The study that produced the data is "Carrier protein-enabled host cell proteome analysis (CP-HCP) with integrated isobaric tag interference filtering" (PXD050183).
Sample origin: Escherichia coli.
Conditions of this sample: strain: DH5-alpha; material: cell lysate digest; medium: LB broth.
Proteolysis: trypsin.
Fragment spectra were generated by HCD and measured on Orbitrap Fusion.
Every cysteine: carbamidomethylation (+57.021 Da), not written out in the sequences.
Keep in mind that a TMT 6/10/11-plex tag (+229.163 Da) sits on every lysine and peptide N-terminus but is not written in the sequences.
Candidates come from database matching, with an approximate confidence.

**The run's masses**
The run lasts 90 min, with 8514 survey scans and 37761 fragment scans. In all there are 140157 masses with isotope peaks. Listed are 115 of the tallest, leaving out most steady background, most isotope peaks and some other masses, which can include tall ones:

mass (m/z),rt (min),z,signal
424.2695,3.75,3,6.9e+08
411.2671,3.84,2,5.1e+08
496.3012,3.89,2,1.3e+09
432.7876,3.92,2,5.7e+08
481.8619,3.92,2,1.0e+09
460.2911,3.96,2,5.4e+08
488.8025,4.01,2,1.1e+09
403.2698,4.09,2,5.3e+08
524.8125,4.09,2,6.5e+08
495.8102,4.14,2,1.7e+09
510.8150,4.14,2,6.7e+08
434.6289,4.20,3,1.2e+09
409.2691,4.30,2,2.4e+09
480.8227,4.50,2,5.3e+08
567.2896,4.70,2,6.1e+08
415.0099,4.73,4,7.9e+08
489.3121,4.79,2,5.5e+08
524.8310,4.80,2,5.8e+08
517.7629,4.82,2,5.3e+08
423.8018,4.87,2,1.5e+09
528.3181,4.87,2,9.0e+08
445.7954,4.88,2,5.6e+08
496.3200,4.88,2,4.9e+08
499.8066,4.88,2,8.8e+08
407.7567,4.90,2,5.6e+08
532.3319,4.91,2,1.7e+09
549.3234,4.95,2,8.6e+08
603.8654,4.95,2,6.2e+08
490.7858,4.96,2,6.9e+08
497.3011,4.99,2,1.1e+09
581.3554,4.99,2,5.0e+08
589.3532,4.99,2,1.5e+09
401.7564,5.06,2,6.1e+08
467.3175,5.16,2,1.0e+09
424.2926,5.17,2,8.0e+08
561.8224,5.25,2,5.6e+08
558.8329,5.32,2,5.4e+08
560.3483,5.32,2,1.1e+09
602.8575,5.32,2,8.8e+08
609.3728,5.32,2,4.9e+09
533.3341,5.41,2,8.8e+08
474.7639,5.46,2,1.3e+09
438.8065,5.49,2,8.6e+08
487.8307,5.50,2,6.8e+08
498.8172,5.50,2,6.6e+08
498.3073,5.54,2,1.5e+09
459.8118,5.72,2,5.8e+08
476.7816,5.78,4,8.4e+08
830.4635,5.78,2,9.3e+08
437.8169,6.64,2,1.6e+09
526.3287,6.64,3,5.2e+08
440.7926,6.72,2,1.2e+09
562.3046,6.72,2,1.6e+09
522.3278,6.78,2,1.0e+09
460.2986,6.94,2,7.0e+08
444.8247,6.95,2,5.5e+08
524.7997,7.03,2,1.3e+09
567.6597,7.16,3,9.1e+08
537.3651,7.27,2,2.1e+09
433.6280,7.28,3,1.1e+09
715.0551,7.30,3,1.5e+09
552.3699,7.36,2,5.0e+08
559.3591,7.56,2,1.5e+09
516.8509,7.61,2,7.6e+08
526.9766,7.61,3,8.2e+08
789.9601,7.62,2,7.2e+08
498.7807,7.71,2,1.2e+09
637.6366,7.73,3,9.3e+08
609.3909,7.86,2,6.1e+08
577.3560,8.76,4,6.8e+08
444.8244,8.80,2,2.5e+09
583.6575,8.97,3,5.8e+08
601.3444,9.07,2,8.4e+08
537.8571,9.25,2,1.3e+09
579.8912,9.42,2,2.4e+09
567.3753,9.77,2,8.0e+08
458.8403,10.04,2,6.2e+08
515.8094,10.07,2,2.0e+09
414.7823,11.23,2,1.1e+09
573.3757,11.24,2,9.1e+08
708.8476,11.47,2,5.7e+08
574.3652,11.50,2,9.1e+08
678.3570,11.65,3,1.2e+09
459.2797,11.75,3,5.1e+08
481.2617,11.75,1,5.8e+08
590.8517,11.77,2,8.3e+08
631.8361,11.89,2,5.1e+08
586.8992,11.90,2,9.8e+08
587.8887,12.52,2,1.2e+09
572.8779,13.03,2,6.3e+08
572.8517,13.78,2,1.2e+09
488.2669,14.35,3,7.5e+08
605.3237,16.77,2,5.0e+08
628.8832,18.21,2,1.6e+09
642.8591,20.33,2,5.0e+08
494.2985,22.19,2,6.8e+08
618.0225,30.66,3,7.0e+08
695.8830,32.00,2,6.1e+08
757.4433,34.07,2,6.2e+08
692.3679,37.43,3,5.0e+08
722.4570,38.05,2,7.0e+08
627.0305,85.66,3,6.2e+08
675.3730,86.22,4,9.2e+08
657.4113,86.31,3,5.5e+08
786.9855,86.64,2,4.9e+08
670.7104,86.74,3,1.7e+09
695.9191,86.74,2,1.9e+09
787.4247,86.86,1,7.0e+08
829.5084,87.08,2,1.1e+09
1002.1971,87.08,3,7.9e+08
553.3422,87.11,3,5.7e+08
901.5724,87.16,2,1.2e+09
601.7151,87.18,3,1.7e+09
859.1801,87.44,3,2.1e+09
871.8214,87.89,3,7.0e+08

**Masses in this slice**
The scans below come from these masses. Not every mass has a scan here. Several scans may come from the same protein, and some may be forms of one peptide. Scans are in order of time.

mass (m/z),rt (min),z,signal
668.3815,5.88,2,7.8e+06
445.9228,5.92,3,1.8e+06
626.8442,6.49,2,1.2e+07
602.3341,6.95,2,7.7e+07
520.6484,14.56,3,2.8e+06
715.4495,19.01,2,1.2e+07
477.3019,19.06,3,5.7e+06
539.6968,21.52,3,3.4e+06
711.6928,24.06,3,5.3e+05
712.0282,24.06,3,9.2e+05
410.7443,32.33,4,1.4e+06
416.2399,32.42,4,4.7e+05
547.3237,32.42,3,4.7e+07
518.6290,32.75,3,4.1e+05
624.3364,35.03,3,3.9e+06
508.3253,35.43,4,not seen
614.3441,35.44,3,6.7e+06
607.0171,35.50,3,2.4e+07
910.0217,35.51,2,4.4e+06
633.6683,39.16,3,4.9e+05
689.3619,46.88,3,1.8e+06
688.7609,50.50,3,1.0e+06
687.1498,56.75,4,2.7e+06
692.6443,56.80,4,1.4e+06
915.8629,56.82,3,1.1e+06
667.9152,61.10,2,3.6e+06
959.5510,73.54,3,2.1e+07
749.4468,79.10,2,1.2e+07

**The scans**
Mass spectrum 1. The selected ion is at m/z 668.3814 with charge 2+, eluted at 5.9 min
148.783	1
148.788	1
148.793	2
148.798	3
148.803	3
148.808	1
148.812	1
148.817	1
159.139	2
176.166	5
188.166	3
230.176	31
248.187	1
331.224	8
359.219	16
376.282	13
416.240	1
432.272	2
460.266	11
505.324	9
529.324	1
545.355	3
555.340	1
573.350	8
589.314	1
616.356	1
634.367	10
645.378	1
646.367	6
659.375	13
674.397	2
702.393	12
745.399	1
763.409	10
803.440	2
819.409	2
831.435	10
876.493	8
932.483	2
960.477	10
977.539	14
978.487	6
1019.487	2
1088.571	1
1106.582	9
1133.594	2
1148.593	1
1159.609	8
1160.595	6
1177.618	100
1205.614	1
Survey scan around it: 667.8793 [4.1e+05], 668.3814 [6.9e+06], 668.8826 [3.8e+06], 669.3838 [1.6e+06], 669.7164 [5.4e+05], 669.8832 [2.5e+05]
Annotation: a1 at 331.22, b1 at 359.22, y1 at 376.28, a2 at 432.27, b2 at 460.27, y2 at 505.32, a3 at 545.36, b3-H2O at 555.34, b3 at 573.35, y3-H2O at 616.36, y3 at 634.37, precursor-H2O 2+ at 659.38, a4 at 674.40, b4 at 702.39, y4-H2O at 745.40, y4 at 763.41, a5 at 803.44, b5 at 831.44, y5 at 876.49, a6 at 932.48, b6 at 960.48, y6 at 977.54
First choice: ETLEEEK (prob. 0.99)
Source protein: Protein YciF (yciF, P21362)

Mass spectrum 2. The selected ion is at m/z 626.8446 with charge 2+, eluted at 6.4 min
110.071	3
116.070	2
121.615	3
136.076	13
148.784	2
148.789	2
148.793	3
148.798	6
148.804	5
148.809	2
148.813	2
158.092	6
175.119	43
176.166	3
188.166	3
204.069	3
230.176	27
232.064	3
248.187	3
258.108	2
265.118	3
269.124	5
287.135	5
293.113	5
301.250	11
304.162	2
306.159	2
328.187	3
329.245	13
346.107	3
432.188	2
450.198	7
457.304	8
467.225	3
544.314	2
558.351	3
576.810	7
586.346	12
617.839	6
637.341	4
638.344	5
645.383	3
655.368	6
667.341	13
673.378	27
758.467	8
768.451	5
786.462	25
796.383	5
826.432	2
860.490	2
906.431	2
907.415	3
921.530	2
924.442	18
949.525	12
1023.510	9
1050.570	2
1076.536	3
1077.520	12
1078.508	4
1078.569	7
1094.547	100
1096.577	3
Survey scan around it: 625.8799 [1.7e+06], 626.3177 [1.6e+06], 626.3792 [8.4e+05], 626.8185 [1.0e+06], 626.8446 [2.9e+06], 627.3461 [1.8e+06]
Annotation: imm. Y at 136.08, y1-NH3 at 158.09, y1 at 175.12, int. QE at 258.11, int. YE-CO at 265.12, y2-NH3 at 287.14, int. YE at 293.11, a1 at 301.25, y2 at 304.16, b1 at 329.25, y3-NH3 at 450.20, b2 at 457.30, y3 at 467.23, a3 at 558.35, b3 at 586.35, precursor-H2O 2+ at 617.84, a4 at 645.38, b4-H2O at 655.37, y5 at 667.34, b4 at 673.38, a5 at 758.47, b5-H2O at 768.45, b5 at 786.46, y6 at 796.38, y7-H2O at 906.43, y7-NH3 at 907.42, a6 at 921.53, y7 at 924.44, b6 at 949.53, a7 at 1050.57, b7 at 1078.57
First choice: VQESIYER (prob. 0.99)
Source protein: Aldehyde dehydrogenase B (aldB, P37685)

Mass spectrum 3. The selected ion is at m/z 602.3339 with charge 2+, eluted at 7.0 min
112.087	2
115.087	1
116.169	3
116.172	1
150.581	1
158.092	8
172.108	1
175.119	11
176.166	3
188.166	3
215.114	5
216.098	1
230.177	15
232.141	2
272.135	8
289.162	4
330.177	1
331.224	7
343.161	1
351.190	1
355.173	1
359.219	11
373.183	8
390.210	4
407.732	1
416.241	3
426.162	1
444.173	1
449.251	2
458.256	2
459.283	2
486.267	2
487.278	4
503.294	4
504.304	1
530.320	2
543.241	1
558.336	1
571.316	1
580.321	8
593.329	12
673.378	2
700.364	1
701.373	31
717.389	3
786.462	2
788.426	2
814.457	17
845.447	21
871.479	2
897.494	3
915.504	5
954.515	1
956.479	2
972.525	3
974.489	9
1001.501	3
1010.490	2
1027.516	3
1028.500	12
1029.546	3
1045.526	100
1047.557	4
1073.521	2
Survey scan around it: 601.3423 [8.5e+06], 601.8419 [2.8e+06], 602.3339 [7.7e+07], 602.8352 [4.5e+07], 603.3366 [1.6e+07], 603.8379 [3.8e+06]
Annotation: imm. R-NH3 at 112.09, y1-NH3 at 158.09, y1 at 175.12, y2-NH3 at 215.11, int. TGG at 216.10, y2 at 232.14, y3-NH3 at 272.14, y3 at 289.16, a1 at 331.22, int. GADV at 343.16, b1 at 359.22, y4-NH3 at 373.18, y4 at 390.21, b2 at 416.24, a3 at 459.28, y5-NH3 at 486.27, b3 at 487.28, y5 at 503.29, precursor-H2O 2+ at 593.33, a5 at 673.38, y7-NH3 at 700.36, b5 at 701.37, y7 at 717.39, a6 at 786.46, y8 at 788.43, b6 at 814.46, y9 at 845.45, b7-H2O at 897.49, b7 at 915.50, b8-H2O at 954.52, b8 at 972.53, b9 at 1029.55
First choice: EGADVLTGGR (prob. 0.99)
Source protein: Aldehyde dehydrogenase B (aldB, P37685)

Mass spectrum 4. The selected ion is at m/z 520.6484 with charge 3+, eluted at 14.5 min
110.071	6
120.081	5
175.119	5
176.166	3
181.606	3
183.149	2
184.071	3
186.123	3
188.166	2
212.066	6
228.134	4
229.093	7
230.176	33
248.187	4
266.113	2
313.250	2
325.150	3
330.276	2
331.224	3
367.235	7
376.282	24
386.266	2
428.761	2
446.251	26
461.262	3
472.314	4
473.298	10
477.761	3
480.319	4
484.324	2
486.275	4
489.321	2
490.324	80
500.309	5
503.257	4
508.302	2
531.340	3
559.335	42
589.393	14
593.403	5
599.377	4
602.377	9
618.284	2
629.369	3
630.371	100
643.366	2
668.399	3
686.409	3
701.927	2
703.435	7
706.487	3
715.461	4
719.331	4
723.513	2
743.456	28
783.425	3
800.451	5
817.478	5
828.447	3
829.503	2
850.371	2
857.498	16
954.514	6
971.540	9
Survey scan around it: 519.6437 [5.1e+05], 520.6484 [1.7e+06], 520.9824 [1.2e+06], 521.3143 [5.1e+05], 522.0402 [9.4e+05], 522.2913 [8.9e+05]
Annotation: b1 at 331.22, y1 at 376.28, b2 at 446.25, y2-H2O at 472.31, y2-NH3 at 473.30, y2 at 490.32, a3 at 531.34, b3 at 559.34, y3 at 589.39, a4 at 602.38, b4 at 630.37, y4-NH3 at 686.41, y4 at 703.44, a5 at 715.46, b5 at 743.46, y5-NH3 at 800.45, y5 at 817.48, a6 at 829.50, b6 at 857.50, b7-NH3 at 954.51, b7 at 971.54
First choice: TDLAINNVNK (prob. 0.50); TDLALNNVNK (prob. 0.50)
These differ only by I and L, which have the same mass.
Source protein: Protein YciF (yciF, P21362)

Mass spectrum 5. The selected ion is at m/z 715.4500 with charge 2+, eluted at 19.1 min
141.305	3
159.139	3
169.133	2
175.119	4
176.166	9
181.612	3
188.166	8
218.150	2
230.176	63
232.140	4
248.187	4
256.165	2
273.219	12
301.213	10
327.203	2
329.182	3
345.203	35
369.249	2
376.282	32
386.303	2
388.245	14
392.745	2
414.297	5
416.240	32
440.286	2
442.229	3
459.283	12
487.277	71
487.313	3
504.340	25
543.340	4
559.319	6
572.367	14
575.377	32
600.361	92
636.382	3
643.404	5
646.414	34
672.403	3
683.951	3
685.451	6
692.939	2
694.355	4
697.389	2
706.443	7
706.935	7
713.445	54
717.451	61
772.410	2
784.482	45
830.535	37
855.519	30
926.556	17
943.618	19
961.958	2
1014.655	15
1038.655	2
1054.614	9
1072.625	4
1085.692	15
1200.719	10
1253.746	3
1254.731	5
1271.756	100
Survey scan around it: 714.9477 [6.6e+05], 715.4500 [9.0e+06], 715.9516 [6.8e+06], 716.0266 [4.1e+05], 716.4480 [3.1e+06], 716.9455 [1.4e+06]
Annotation: int. AAL at 256.17, int. IAAA at 327.20, b1 at 345.20, int. AALI at 369.25, y1 at 376.28, a2 at 388.25, b2 at 416.24, a3 at 459.28, b3 at 487.28, y2-NH3 at 487.31, y2 at 504.34, a4 at 572.37, y3 at 575.38, b4 at 600.36, y4 at 646.41, a5 at 685.45, precursor-H2O 2+ at 706.44, precursor-NH3 2+ at 706.94, b5 at 713.45, y5 at 717.45, b6 at 784.48, y6 at 830.54, b7 at 855.52, b8 at 926.56, y7 at 943.62, y8 at 1014.66, b9 at 1054.61, y9 at 1085.69
First choice: DAALIAAAQK (prob. 0.99)
Source protein: Protein YciF (yciF, P21362)

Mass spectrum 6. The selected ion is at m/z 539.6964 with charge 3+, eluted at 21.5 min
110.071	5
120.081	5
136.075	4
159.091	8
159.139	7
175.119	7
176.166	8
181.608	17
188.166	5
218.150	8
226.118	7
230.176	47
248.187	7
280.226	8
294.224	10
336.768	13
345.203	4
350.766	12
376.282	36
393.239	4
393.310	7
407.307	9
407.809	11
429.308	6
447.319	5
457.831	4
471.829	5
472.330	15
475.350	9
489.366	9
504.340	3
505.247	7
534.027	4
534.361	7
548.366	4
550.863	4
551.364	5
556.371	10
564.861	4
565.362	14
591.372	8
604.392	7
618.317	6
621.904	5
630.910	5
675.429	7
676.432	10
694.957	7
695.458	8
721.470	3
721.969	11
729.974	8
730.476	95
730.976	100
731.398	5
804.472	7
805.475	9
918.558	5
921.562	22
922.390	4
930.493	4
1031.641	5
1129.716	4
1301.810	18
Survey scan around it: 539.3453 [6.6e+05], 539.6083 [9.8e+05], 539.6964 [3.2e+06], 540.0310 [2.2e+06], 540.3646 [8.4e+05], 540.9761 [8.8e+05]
Annotation: b1 2+ at 294.22, b2 2+ at 350.77, y1 at 376.28, b3 2+ at 407.31, b4 2+ at 471.83, y2-NH3 at 472.33, y2 at 489.37, precursor-NH3 3+ at 534.03, b6 2+ at 564.86, y4 at 675.43, y5 at 804.47
First choice: KLLEGELK (prob. 0.90)
Source protein: Aldehyde dehydrogenase B (aldB, P37685)

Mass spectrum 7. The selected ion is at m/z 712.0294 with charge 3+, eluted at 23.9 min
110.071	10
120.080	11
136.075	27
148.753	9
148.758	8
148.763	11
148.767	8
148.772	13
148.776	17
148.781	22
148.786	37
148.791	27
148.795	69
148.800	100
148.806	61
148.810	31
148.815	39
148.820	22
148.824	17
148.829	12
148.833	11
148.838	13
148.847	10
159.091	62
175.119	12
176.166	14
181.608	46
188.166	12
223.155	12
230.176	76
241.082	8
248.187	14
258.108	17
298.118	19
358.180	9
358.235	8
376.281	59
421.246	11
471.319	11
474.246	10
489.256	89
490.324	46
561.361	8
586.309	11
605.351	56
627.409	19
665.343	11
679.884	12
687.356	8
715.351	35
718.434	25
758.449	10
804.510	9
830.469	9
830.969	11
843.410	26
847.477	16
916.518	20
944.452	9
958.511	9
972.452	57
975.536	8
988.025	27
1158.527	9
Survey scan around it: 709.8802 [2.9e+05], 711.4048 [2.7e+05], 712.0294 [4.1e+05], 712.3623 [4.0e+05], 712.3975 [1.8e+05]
Annotation: imm. W at 159.09, y1 at 376.28, b3 at 489.26, y2 at 490.32, b4 at 586.31, y3 at 605.35, a5 at 687.36, b5 at 715.35, y4 at 718.43, b6 at 843.41, y5 at 847.48, a7 at 944.45, y6-NH3 at 958.51, b7 at 972.45, y6 at 975.54, b8 at 1158.53
First choice: GSDPEQEWQEIDNK as its M+1 isotope (prob. 0.99)
Source protein: Isochorismate synthase MenF (menF, P38051)

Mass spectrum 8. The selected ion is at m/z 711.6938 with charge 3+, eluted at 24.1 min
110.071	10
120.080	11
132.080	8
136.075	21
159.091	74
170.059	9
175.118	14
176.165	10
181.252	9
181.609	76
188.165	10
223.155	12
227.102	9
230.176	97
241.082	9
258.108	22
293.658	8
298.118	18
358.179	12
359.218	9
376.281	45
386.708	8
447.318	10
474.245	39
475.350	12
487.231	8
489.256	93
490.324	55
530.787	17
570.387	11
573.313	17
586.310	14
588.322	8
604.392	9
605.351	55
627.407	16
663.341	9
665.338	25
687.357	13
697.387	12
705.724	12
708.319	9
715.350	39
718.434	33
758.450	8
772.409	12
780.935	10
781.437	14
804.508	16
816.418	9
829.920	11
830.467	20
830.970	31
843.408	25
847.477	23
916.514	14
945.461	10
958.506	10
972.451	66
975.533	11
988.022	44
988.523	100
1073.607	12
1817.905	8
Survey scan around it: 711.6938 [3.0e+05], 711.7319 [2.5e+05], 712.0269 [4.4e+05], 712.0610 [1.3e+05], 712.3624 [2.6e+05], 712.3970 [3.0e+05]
Annotation: imm. W at 159.09, y1 at 376.28, b3 at 489.26, y2 at 490.32, b4 at 586.31, y3-NH3 at 588.32, y3 at 605.35, a5 at 687.36, b5 at 715.35, y4 at 718.43, b6 at 843.41, y5 at 847.48, y6-NH3 at 958.51, b7 at 972.45, y6 at 975.53
First choice: GSDPEQEWQEIDNK (prob. 0.99)
Source protein: Isochorismate synthase MenF (menF, P38051)

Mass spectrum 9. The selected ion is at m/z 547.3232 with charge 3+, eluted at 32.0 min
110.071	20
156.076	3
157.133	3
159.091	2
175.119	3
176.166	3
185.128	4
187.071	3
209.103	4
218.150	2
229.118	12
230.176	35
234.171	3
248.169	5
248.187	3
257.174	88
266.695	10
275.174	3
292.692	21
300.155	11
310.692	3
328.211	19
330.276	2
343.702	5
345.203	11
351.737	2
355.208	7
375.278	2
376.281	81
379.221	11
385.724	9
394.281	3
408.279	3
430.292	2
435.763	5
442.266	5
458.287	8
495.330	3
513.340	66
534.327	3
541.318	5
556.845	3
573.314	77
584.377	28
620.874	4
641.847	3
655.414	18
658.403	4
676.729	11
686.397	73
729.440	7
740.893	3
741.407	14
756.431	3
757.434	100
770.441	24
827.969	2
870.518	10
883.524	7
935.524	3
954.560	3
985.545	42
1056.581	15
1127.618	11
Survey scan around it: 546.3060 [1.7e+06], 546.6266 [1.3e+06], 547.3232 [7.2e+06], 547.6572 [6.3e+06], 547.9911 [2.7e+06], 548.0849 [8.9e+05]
Annotation: imm. H at 110.07, int. LA-CO at 157.13, int. LA at 185.13, int. DA at 187.07, int. AH at 209.10, int. ID at 229.12, y2 2+ at 257.17, y3 2+ at 292.69, int. DLA at 300.16, y4 2+ at 328.21, b1 at 345.20, y1 at 376.28, y5 2+ at 385.72, a2 at 430.29, y6 2+ at 442.27, b2 at 458.29, y2-H2O at 495.33, y2 at 513.34, y8 2+ at 534.33, precursor-H2O 3+ at 541.32, b3 at 573.31, y3 at 584.38, y4 at 655.41, a4 at 658.40, b4 at 686.40, a5 at 729.44, b5 at 757.43, y5 at 770.44, b6 at 870.52, y6 at 883.52, y7 at 954.56, b7 at 985.55, b8 at 1056.58, b9 at 1127.62
First choice: DIDLALDAAHK (prob. 0.99)
Source protein: Aldehyde dehydrogenase B (aldB, P37685)

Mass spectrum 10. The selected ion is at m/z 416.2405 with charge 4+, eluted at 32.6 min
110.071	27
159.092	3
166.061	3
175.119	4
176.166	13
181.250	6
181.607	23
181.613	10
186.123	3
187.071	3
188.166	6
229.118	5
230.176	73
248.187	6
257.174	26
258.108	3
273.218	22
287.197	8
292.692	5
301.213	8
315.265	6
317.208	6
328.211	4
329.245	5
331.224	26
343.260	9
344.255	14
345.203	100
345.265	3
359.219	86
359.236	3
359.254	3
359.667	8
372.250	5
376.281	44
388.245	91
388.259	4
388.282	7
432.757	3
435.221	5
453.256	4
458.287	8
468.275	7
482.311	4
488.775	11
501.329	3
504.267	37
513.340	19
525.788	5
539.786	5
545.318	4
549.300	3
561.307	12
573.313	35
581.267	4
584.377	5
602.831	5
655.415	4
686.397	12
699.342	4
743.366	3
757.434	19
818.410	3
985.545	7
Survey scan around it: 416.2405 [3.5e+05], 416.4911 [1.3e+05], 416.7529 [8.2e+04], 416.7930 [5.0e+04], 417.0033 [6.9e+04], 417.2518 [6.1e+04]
Against scan 9, the neutral mass is about 21.99 Da heavier. The peaks in common include scan 9's b5, y1, y2, y2 2+, y3, y3 2+, y4 and y4 2+. Shifted by that mass, divided by the ion's charge: that scan's y6 2+ to 453.26, y8 2+ to 545.32.
Annotation: imm. H at 110.07, y2 2+ at 257.17, y3 2+ at 292.69, a1 at 317.21, y4 2+ at 328.21, b1 at 345.20, y1-NH3 at 359.25, y1 at 376.28, y6 2+ at 453.26, b2 at 458.29, y7 2+ at 488.78, y2 at 513.34, y8 2+ at 545.32, b3 at 573.31, y3 at 584.38, y9 2+ at 602.83, y4 at 655.42, b4 at 686.40, b5 at 757.43
First choice: DIDLALDAAHK and a sodium ion in place of a proton (+21.982 Da), position not fixed by the fragments (prob. 0.90)
Source protein: Aldehyde dehydrogenase B (aldB, P37685)

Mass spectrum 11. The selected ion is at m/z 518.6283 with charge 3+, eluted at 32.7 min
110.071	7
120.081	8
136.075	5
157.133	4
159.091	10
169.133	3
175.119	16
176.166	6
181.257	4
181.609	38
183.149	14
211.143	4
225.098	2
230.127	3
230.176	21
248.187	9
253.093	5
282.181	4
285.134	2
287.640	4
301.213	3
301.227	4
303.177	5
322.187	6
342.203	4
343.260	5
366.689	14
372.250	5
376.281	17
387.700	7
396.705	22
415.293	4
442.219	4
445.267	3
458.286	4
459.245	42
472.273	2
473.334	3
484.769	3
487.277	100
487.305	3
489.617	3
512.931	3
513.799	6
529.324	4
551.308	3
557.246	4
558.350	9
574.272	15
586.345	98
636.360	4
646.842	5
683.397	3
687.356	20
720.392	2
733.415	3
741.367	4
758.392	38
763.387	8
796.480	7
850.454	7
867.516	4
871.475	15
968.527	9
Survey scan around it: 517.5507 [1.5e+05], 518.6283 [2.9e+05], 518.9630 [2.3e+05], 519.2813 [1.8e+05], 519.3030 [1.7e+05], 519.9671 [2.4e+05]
Annotation: imm. H at 110.07, imm. F at 120.08, y1 at 175.12, int. PL-CO at 183.15, int. PL at 211.14, int. DH-CO at 225.10, y3 2+ at 230.13, int. DH at 253.09, int. PLA at 282.18, int. HF at 285.13, y4 2+ at 287.64, y2 at 322.19, b2 at 372.25, y3-NH3 at 442.22, y3 at 459.25, y8 2+ at 484.77, b3 at 487.28, y4-NH3 at 557.25, y4 at 574.27, b4 at 586.35, b5 at 683.40, y5 at 687.36, y6-NH3 at 741.37, y6 at 758.39, b6 at 796.48, b7 at 867.52, y7 at 871.48, y8 at 968.53
First choice: AADVPLAIDHFR (prob. 0.99)
Source protein: Aldehyde dehydrogenase B (aldB, P37685)

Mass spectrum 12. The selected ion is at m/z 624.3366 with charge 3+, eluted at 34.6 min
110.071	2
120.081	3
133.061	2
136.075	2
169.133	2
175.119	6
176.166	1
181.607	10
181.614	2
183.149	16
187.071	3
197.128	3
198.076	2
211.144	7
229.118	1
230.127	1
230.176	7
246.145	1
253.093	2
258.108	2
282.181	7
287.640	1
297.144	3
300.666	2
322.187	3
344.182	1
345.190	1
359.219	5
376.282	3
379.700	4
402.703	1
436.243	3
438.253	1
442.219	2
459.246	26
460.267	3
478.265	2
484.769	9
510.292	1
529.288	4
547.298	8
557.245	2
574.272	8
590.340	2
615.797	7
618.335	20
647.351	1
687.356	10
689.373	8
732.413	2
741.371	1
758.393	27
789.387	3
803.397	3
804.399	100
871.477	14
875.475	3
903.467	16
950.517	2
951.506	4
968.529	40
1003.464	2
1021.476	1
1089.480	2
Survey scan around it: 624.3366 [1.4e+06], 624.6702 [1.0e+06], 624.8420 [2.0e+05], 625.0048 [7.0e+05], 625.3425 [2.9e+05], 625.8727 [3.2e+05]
Compared with scan 11, this peptide measures about 317.12 Da heavier. Shared peaks include that scan's y3 2+, y4, y4 2+, y5, y6, y7, y8 and y8 2+. Moved by the same mass: scan 11's b2 to 689.37 (b5 here), b3 to 804.40 (b6 here), b4 to 903.47 (b7 here).
Annotation: imm. H at 110.07, imm. F at 120.08, int. VP-CO at 169.13, y1 at 175.12, int. PL-CO at 183.15, int. AD at 187.07, int. VP at 197.13, int. PL at 211.14, int. ID at 229.12, y3 2+ at 230.13, int. DH at 253.09, int. AAD at 258.11, int. PLA at 282.18, y4 2+ at 287.64, y2 at 322.19, y5 2+ at 344.18, y6 2+ at 379.70, y7 2+ at 436.24, y3-NH3 at 442.22, y3 at 459.25, y8 2+ at 484.77, int. PLAID at 510.29, y4-NH3 at 557.25, y4 at 574.27, b4 at 618.34, int. PLAIDH at 647.35, y5 at 687.36, b5 at 689.37, y6-NH3 at 741.37, y6 at 758.39, b6 at 804.40, y7 at 871.48, b7 at 903.47, y8-H2O at 950.52, y8-NH3 at 951.51, y8 at 968.53
First choice: ETSAADVPLAIDHFR (prob. 0.99)
Source protein: Aldehyde dehydrogenase B (aldB, P37685)

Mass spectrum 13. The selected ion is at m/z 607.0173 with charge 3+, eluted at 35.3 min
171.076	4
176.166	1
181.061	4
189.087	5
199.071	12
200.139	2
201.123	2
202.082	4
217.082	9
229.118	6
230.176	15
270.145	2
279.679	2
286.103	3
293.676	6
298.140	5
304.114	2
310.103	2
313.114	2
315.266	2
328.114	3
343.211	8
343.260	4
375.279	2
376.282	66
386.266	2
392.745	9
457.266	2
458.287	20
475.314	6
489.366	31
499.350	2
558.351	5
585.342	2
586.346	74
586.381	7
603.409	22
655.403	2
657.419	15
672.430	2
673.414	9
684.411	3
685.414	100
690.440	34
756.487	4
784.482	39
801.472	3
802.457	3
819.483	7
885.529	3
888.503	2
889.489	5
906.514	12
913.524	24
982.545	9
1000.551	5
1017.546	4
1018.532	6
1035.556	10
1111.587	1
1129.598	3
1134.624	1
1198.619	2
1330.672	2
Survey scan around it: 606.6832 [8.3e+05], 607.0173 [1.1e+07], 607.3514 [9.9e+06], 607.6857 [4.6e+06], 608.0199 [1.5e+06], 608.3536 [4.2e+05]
Annotation: int. ES-CO at 189.09, int. ES-H2O at 199.07, int. VE-CO at 201.12, int. SN at 202.08, int. ES at 217.08, int. VE at 229.12, int. SES-H2O at 286.10, int. SES at 304.11, a1 at 315.27, b1 at 343.26, y1 at 376.28, b2 at 458.29, y2 at 489.37, a3 at 558.35, b3 at 586.35, y3-NH3 at 586.38, y3 at 603.41, a4 at 657.42, y4-H2O at 672.43, y4-NH3 at 673.41, b4 at 685.41, y4 at 690.44, a5 at 756.49, b5 at 784.48, y5-H2O at 801.47, y5-NH3 at 802.46, y5 at 819.48, a6 at 885.53, y6-H2O at 888.50, y6-NH3 at 889.49, y6 at 906.51, b6 at 913.52, b7-H2O at 982.55, b7 at 1000.55, y7-H2O at 1017.55, y7-NH3 at 1018.53, y7 at 1035.56, b8-H2O at 1111.59, b8 at 1129.60, y8 at 1134.62, b9-H2O at 1198.62, b10 at 1330.67
First choice: IDQVVESESNLK (prob. 0.99)
Source protein: Protein YciF (yciF, P21362)

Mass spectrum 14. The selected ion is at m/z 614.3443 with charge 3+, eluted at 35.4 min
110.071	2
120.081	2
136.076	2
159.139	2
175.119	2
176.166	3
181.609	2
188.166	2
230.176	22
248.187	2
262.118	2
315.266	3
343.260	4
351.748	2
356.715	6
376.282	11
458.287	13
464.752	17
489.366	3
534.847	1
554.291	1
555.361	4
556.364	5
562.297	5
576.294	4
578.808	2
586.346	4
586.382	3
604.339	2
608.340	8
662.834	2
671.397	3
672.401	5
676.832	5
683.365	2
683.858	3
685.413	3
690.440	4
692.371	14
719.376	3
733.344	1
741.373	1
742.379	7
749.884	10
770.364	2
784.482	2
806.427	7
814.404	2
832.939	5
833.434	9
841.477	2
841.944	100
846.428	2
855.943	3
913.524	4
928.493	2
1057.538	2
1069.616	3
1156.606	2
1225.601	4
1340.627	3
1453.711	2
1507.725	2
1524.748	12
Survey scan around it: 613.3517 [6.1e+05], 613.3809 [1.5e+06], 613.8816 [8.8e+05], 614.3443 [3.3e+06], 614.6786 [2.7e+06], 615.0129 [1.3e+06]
Compared with scan 13, the neutral mass is about 21.98 Da heavier. Shared peaks include that scan's b2, b3, b4, b5, b6, y1, y2 and y4. Moved by the same mass: that scan's y5 to 841.48, y6 to 928.49, y7 to 1057.54, y8 to 1156.61.
Annotation: a1 at 315.27, b1 at 343.26, y1 at 376.28, b2 at 458.29, y6 2+ at 464.75, y2 at 489.37, y8 2+ at 578.81, b3 at 586.35, y3-NH3 at 586.38, precursor-H2O 3+ at 608.34, y10-H2O 2+ at 683.37, y10-NH3 2+ at 683.86, b4 at 685.41, y4 at 690.44, y10 2+ at 692.37, y11-NH3 2+ at 741.37, y11 2+ at 749.88, b5 at 784.48, y5 at 841.48, b6 at 913.52, y6 at 928.49, y7 at 1057.54, y8 at 1156.61
First choice: IDQVVESESNLK with a sodium ion in place of a proton (+21.982 Da); the site is not settled (prob. 0.90)
Source protein: Protein YciF (yciF, P21362)

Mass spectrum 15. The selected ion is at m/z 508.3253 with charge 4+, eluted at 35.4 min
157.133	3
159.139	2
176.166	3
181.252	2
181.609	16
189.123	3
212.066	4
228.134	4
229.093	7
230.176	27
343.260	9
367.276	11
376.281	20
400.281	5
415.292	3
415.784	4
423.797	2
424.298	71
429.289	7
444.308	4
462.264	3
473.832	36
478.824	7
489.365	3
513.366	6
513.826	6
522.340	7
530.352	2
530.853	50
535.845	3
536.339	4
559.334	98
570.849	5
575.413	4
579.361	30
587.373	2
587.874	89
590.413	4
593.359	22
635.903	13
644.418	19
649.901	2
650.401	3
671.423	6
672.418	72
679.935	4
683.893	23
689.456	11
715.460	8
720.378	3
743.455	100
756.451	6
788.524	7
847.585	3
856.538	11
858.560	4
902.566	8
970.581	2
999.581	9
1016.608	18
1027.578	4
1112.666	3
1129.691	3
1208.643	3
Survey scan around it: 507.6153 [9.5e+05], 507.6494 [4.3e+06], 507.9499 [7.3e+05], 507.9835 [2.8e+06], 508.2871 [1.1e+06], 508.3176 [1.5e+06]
Annotation: b1 at 343.26, y2 2+ at 367.28, y1 at 376.28, y3-NH3 2+ at 415.78, y3 2+ at 424.30, b2 at 444.31, y4 2+ at 473.83, y5-NH3 2+ at 522.34, y5 2+ at 530.85, b3 at 559.33, y6-NH3 2+ at 579.36, y6 2+ at 587.87, y7-NH3 2+ at 635.90, y7 2+ at 644.42, y8-NH3 2+ at 671.42, b4 at 672.42, y8 2+ at 679.94, a5 at 715.46, b5 at 743.46, y3 at 847.59, b6 at 856.54, b7 at 970.58
First choice: LTDLAINNVNKK (prob. 0.50); LTDLALNNVNKK (prob. 0.50)
These differ only by I and L, which have the same mass.
Source protein: Protein YciF (yciF, P21362)

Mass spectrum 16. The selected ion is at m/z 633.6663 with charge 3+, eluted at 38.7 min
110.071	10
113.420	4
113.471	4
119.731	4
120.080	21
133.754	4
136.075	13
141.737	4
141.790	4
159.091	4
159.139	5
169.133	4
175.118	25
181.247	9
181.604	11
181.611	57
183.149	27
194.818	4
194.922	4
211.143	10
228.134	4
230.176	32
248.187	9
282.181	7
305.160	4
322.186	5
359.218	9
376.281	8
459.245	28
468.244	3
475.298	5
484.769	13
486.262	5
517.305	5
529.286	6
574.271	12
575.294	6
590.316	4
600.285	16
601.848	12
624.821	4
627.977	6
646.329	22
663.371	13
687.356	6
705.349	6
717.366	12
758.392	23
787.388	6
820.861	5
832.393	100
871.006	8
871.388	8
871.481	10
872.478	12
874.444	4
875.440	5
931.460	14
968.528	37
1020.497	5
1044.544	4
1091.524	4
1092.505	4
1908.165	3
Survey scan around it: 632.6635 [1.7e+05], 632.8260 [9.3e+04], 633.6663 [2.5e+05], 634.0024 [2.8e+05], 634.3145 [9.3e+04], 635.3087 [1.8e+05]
Against scan 12, the neutral mass is about 27.99 Da heavier. Shared peaks include scan 12's y2, y3, y4, y5, y6, y7, y8 and y8 2+. Shifted by that mass: scan 12's b4 to 646.33, b5 to 717.37, b6 to 832.39, b7 to 931.46.
Annotation: imm. H at 110.07, imm. F at 120.08, y1 at 175.12, int. PL-CO at 183.15, int. PL at 211.14, int. PLA at 282.18, y2-NH3 at 305.16, y2 at 322.19, b1 at 359.22, y3 at 459.25, y8 2+ at 484.77, y4 at 574.27, b3 at 575.29, b4 at 646.33, y5 at 687.36, b5 at 717.37, y6 at 758.39, b6 at 832.39, y7 at 871.48, b7 at 931.46, y8 at 968.53
First choice: ETS(+27.99)AADVPLAIDHFR (prob. 0.50); ET(+27.99)SAADVPLAIDHFR (prob. 0.35)
These differ only in where the modification sits.
Source protein: Aldehyde dehydrogenase B (aldB, P37685)

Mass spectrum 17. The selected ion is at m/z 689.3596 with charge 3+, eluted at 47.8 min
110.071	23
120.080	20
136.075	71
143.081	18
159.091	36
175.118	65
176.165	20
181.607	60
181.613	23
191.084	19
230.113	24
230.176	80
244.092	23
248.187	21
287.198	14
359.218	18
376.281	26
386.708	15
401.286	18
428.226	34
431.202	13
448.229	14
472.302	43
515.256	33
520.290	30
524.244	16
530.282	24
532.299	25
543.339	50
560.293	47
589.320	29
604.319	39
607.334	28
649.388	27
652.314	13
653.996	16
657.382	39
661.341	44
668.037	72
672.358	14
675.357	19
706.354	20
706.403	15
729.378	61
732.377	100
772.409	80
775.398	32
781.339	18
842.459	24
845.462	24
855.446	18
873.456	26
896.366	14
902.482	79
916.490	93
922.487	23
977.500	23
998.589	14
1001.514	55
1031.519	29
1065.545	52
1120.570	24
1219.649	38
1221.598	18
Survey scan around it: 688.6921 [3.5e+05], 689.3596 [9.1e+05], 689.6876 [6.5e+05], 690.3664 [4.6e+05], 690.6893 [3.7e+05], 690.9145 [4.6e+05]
Annotation: imm. Y at 136.08, imm. W at 159.09, y1 at 175.12, int. TQ at 230.11, b1 at 359.22, y3-NH3 at 431.20, y3 at 448.23, b2 at 472.30, y4-NH3 at 530.28, b3 at 543.34, y5 at 604.32, b4 at 657.38, y6 at 675.36, y7 at 732.38, b5 at 772.41, y8 at 845.46, b6-H2O at 855.45, b6 at 873.46, y9 at 902.48, b7 at 1001.51, y10 at 1065.55, b9 at 1221.60
First choice: ELANDTQYGLGAGVWSR (prob. 0.99)
Source protein: Aldehyde dehydrogenase B (aldB, P37685)

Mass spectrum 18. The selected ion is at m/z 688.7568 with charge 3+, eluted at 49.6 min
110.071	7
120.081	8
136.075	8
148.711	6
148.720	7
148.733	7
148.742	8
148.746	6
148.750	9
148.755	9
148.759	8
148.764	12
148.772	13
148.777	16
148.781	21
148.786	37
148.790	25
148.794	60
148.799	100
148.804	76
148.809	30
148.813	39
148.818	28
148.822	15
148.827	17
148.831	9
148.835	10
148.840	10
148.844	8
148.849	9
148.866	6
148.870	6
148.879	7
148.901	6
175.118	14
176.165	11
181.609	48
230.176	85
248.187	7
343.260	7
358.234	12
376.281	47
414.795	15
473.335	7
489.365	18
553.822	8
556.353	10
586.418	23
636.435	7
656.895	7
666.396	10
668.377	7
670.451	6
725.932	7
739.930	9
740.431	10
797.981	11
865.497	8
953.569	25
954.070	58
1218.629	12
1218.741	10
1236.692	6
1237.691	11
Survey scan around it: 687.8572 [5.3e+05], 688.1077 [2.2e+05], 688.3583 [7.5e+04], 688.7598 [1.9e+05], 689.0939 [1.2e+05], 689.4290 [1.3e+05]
Annotation: imm. F at 120.08, imm. Y at 136.08, b1 at 358.23, y1 at 376.28, b3 2+ at 414.80, y2 at 489.37, b6 2+ at 556.35, y3 at 586.42, b8 2+ at 666.40, b9 2+ at 739.93, b9 2+ isotope at 740.43, y6 at 953.57, y9 at 1236.69
First choice: QIKPGEYGFPLK (prob. 0.99)
Source protein: Aldehyde dehydrogenase B (aldB, P37685)

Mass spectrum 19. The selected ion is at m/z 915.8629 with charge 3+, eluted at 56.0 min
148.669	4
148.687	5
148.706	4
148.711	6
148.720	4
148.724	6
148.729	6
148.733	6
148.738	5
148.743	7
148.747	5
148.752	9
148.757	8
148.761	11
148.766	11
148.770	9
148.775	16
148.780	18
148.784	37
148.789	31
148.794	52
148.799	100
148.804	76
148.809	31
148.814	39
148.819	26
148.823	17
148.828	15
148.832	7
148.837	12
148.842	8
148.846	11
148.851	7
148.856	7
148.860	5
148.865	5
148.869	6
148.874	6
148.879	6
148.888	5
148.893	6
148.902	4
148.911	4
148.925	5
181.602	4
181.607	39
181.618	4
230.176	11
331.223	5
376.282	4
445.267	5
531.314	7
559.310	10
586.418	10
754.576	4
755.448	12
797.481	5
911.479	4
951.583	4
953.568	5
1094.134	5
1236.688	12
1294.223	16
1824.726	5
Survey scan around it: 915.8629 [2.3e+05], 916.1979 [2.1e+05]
Against scan 18, this peptide measures about 681.32 Da heavier. Shared peaks include scan 18's y1, y3, y6 and y9. Moved by the same mass, divided by the ion's charge: that scan's b3 2+ to 755.45 (b10 2+ here).
Annotation: b1 at 331.22, y1 at 376.28, b2 at 445.27, a3 at 531.31, b3 at 559.31, y3 at 586.42, b10 2+ at 755.45, y10 2+ at 797.48, b7 at 911.48, y6 at 953.57, y16 2+ at 1094.13, y9 at 1236.69
First choice: TNNPPSAQIKPGEYGFPLK (prob. 0.90)
Source protein: Aldehyde dehydrogenase B (aldB, P37685)

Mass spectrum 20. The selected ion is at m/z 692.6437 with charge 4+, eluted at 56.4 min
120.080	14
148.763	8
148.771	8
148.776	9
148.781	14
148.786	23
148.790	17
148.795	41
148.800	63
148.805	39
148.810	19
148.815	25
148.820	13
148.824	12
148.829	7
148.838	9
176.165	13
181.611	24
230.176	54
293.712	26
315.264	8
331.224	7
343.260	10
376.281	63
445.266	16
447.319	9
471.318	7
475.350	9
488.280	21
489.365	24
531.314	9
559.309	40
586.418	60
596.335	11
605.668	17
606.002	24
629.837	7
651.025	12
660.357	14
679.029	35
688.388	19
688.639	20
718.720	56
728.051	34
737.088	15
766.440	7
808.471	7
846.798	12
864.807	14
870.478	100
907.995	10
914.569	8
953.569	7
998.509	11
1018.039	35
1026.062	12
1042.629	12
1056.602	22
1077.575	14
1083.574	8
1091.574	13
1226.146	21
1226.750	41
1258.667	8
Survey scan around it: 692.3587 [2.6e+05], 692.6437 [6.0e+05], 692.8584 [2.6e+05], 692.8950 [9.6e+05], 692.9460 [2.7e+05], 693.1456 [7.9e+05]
Compared with scan 19, this peptide measures about 21.98 Da heavier. Shared peaks include scan 19's b1, b2, b3, y1, y3 and y6. Shifted by that mass, divided by the ion's charge: that scan's y9 to 1258.67, y10 2+ to 808.47.
Annotation: imm. F at 120.08, y3 2+ at 293.71, b1 at 331.22, y1 at 376.28, b2 at 445.27, y2 at 489.37, a3 at 531.31, b3 at 559.31, y3 at 586.42, y9 2+ at 629.84, precursor-NH3 4+ at 688.39, precursor-NH3 4+ isotope at 688.64, y16 3+ at 737.09, y10 2+ at 808.47, b13 2+ at 908.00, y6 at 953.57, b15 2+ at 1018.04, y15 2+ at 1056.60, b16 2+ at 1091.57, y9 at 1258.67
First choice: TNNPPSAQIKPGEYGFPLK, carrying a sodium ion in place of a proton (+21.982 Da) at an undetermined site (prob. 0.90)
Source protein: Aldehyde dehydrogenase B (aldB, P37685)

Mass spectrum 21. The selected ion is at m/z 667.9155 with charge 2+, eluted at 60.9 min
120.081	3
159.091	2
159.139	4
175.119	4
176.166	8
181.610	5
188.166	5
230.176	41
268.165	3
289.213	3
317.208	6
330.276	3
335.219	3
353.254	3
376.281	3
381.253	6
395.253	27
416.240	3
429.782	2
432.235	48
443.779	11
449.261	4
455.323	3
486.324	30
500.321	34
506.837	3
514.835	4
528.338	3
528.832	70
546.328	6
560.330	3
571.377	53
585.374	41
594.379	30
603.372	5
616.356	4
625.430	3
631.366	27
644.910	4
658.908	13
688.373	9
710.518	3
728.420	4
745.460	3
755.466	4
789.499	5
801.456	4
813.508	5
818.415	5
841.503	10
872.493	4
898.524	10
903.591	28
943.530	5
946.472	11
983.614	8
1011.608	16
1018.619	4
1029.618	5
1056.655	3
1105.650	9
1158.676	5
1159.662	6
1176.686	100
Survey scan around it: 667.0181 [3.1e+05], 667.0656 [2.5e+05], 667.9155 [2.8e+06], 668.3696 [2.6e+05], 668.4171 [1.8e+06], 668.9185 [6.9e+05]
Annotation: imm. F at 120.08, a1 at 289.21, b1 at 317.21, int. PLGL at 381.25, b2 at 432.24, b4 2+ at 443.78, b5 2+ at 500.32, b6 2+ at 528.83, y5 at 546.33, b7 2+ at 585.37, int. KPLG at 625.43, precursor-H2O 2+ at 658.91, b3 at 789.50, y6 at 903.59, y7 at 1018.62, b6 at 1056.66
First choice: SDKPLGLF (prob. 0.99)
Source protein: Aldehyde dehydrogenase B (aldB, P37685)

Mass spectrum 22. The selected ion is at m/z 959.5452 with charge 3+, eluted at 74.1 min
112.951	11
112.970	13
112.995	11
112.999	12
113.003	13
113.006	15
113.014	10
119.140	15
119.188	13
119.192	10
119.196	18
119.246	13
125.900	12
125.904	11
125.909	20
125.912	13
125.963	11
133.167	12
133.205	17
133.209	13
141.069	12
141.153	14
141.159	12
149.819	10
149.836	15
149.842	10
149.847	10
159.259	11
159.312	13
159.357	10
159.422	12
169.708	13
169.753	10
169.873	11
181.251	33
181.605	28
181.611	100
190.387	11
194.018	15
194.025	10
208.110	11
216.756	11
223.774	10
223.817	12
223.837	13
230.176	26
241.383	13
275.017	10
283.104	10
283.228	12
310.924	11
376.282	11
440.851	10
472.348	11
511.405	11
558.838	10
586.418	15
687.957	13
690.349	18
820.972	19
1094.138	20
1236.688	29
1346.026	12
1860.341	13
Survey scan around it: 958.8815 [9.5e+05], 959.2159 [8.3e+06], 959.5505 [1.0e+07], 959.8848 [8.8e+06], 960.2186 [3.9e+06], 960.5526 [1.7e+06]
Relative to scan 19, the neutral mass is about 131.05 Da heavier. Recurring here: that scan's y1, y3, y9 and y16 2+. Moved by the same mass, divided by the ion's charge: that scan's b3 to 690.35 (b4 here), b10 2+ to 820.97 (b11 2+ here).
Annotation: y1 at 376.28, y3 at 586.42, b4 at 690.35, b11 2+ at 820.97, y16 2+ at 1094.14, y9 at 1236.69
First choice: MTNNPPSAQIKPGEYGFPLK (prob. 0.60); anything else (prob. 0.40)
Source protein: Aldehyde dehydrogenase B (aldB, P37685), if the peptide is right

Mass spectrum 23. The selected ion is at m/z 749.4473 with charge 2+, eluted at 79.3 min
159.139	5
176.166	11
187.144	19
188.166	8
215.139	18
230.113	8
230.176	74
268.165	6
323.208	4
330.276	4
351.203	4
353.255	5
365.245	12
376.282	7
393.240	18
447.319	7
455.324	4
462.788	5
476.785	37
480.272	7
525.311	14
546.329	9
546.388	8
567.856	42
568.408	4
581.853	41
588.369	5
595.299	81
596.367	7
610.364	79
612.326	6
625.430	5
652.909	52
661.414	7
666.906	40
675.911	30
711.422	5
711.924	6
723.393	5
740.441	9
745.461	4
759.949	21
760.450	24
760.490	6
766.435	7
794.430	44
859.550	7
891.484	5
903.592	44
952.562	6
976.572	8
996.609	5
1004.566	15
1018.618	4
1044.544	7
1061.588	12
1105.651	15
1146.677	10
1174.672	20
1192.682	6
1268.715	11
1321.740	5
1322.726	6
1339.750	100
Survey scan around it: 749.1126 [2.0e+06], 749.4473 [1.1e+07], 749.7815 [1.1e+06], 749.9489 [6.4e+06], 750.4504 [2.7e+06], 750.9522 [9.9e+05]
Relative to scan 21, this peptide measures about 163.06 Da heavier. Shared peaks include scan 21's y5, y6 and y7. Moved by the same mass, divided by the ion's charge: scan 21's b1 to 480.27 (b2 here), b2 to 595.30 (b3 here), b3 to 952.56 (b4 here), b4 2+ to 525.31 (b5 2+ here), b5 2+ to 581.85 (b6 2+ here).
Annotation: a1 at 365.25, b1 at 393.24, b4 2+ at 476.79, b2 at 480.27, b5 2+ at 525.31, y5 at 546.33, int. KPL at 568.41, b6 2+ at 581.85, b3 at 595.30, b7 2+ at 610.36, int. KPLG at 625.43, b8 2+ at 666.91, precursor-H2O 2+ at 740.44, y6 at 903.59, b4 at 952.56, y7 at 1018.62, y8 at 1105.65
First choice: YSDKPLGLF (prob. 0.99)
Source protein: Aldehyde dehydrogenase B (aldB, P37685)

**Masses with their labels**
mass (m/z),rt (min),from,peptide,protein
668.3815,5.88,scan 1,ETLEEEK,yciF
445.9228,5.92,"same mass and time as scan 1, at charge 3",ETLEEEK,yciF
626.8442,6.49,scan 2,VQESIYER,aldB
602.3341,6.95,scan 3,EGADVLTGGR,aldB
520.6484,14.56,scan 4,TDLAINNVNK (I or L uncertain),yciF
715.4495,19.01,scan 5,DAALIAAAQK,yciF
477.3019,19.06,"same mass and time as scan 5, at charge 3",DAALIAAAQK,yciF
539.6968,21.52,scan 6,KLLEGELK,aldB
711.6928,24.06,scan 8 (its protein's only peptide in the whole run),GSDPEQEWQEIDNK,menF (rests on one peptide)
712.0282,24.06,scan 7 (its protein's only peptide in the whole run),GSDPEQEWQEIDNK as its M+1 isotope,menF (rests on one peptide)
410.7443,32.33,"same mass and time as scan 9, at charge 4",DIDLALDAAHK,aldB
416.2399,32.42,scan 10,"DIDLALDAAHK, carrying a sodium ion in place of a proton (+21.982 Da) at an undetermined site",aldB
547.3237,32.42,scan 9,DIDLALDAAHK,aldB
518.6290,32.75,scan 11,AADVPLAIDHFR,aldB
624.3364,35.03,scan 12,ETSAADVPLAIDHFR,aldB
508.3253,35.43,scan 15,LTDLAINNVNKK (I or L uncertain),yciF
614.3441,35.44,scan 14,"IDQVVESESNLK plus a sodium ion in place of a proton (+21.982 Da), site not determined",yciF
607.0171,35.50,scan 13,IDQVVESESNLK,yciF
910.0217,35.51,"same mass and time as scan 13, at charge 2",IDQVVESESNLK,yciF
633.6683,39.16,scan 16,ETS(+27.99)AADVPLAIDHFR (site uncertain),aldB
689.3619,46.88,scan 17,ELANDTQYGLGAGVWSR,aldB
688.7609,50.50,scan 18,QIKPGEYGFPLK,aldB
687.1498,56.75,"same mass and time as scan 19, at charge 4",TNNPPSAQIKPGEYGFPLK,aldB
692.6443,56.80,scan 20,"TNNPPSAQIKPGEYGFPLK plus a sodium ion in place of a proton (+21.982 Da), site not determined",aldB
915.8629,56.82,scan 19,TNNPPSAQIKPGEYGFPLK,aldB
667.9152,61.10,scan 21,SDKPLGLF,aldB
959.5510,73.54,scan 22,MTNNPPSAQIKPGEYGFPLK (uncertain),"aldB, if the peptide is right"
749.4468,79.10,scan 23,YSDKPLGLF,aldB

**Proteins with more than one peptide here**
- Scans 1, 4, 5, 13, 14 and 15: 5 peptides of Protein YciF (yciF, P21362). These scans cover residues 58-69, 99-108, 138-144 and 150-161 of its 166 residues.
- Scans 2, 3, 6, 9, 10, 11, 12, 16, 17, 18, 19, 20, 21 and 23: 11 peptides of Aldehyde dehydrogenase B (aldB, P37685). These scans cover residues 2-20, 63-73, 118-132, 315-322, 368-377, 379-386, 427-443 and 504-512 of its 512 residues. Scan 22 may belong here too.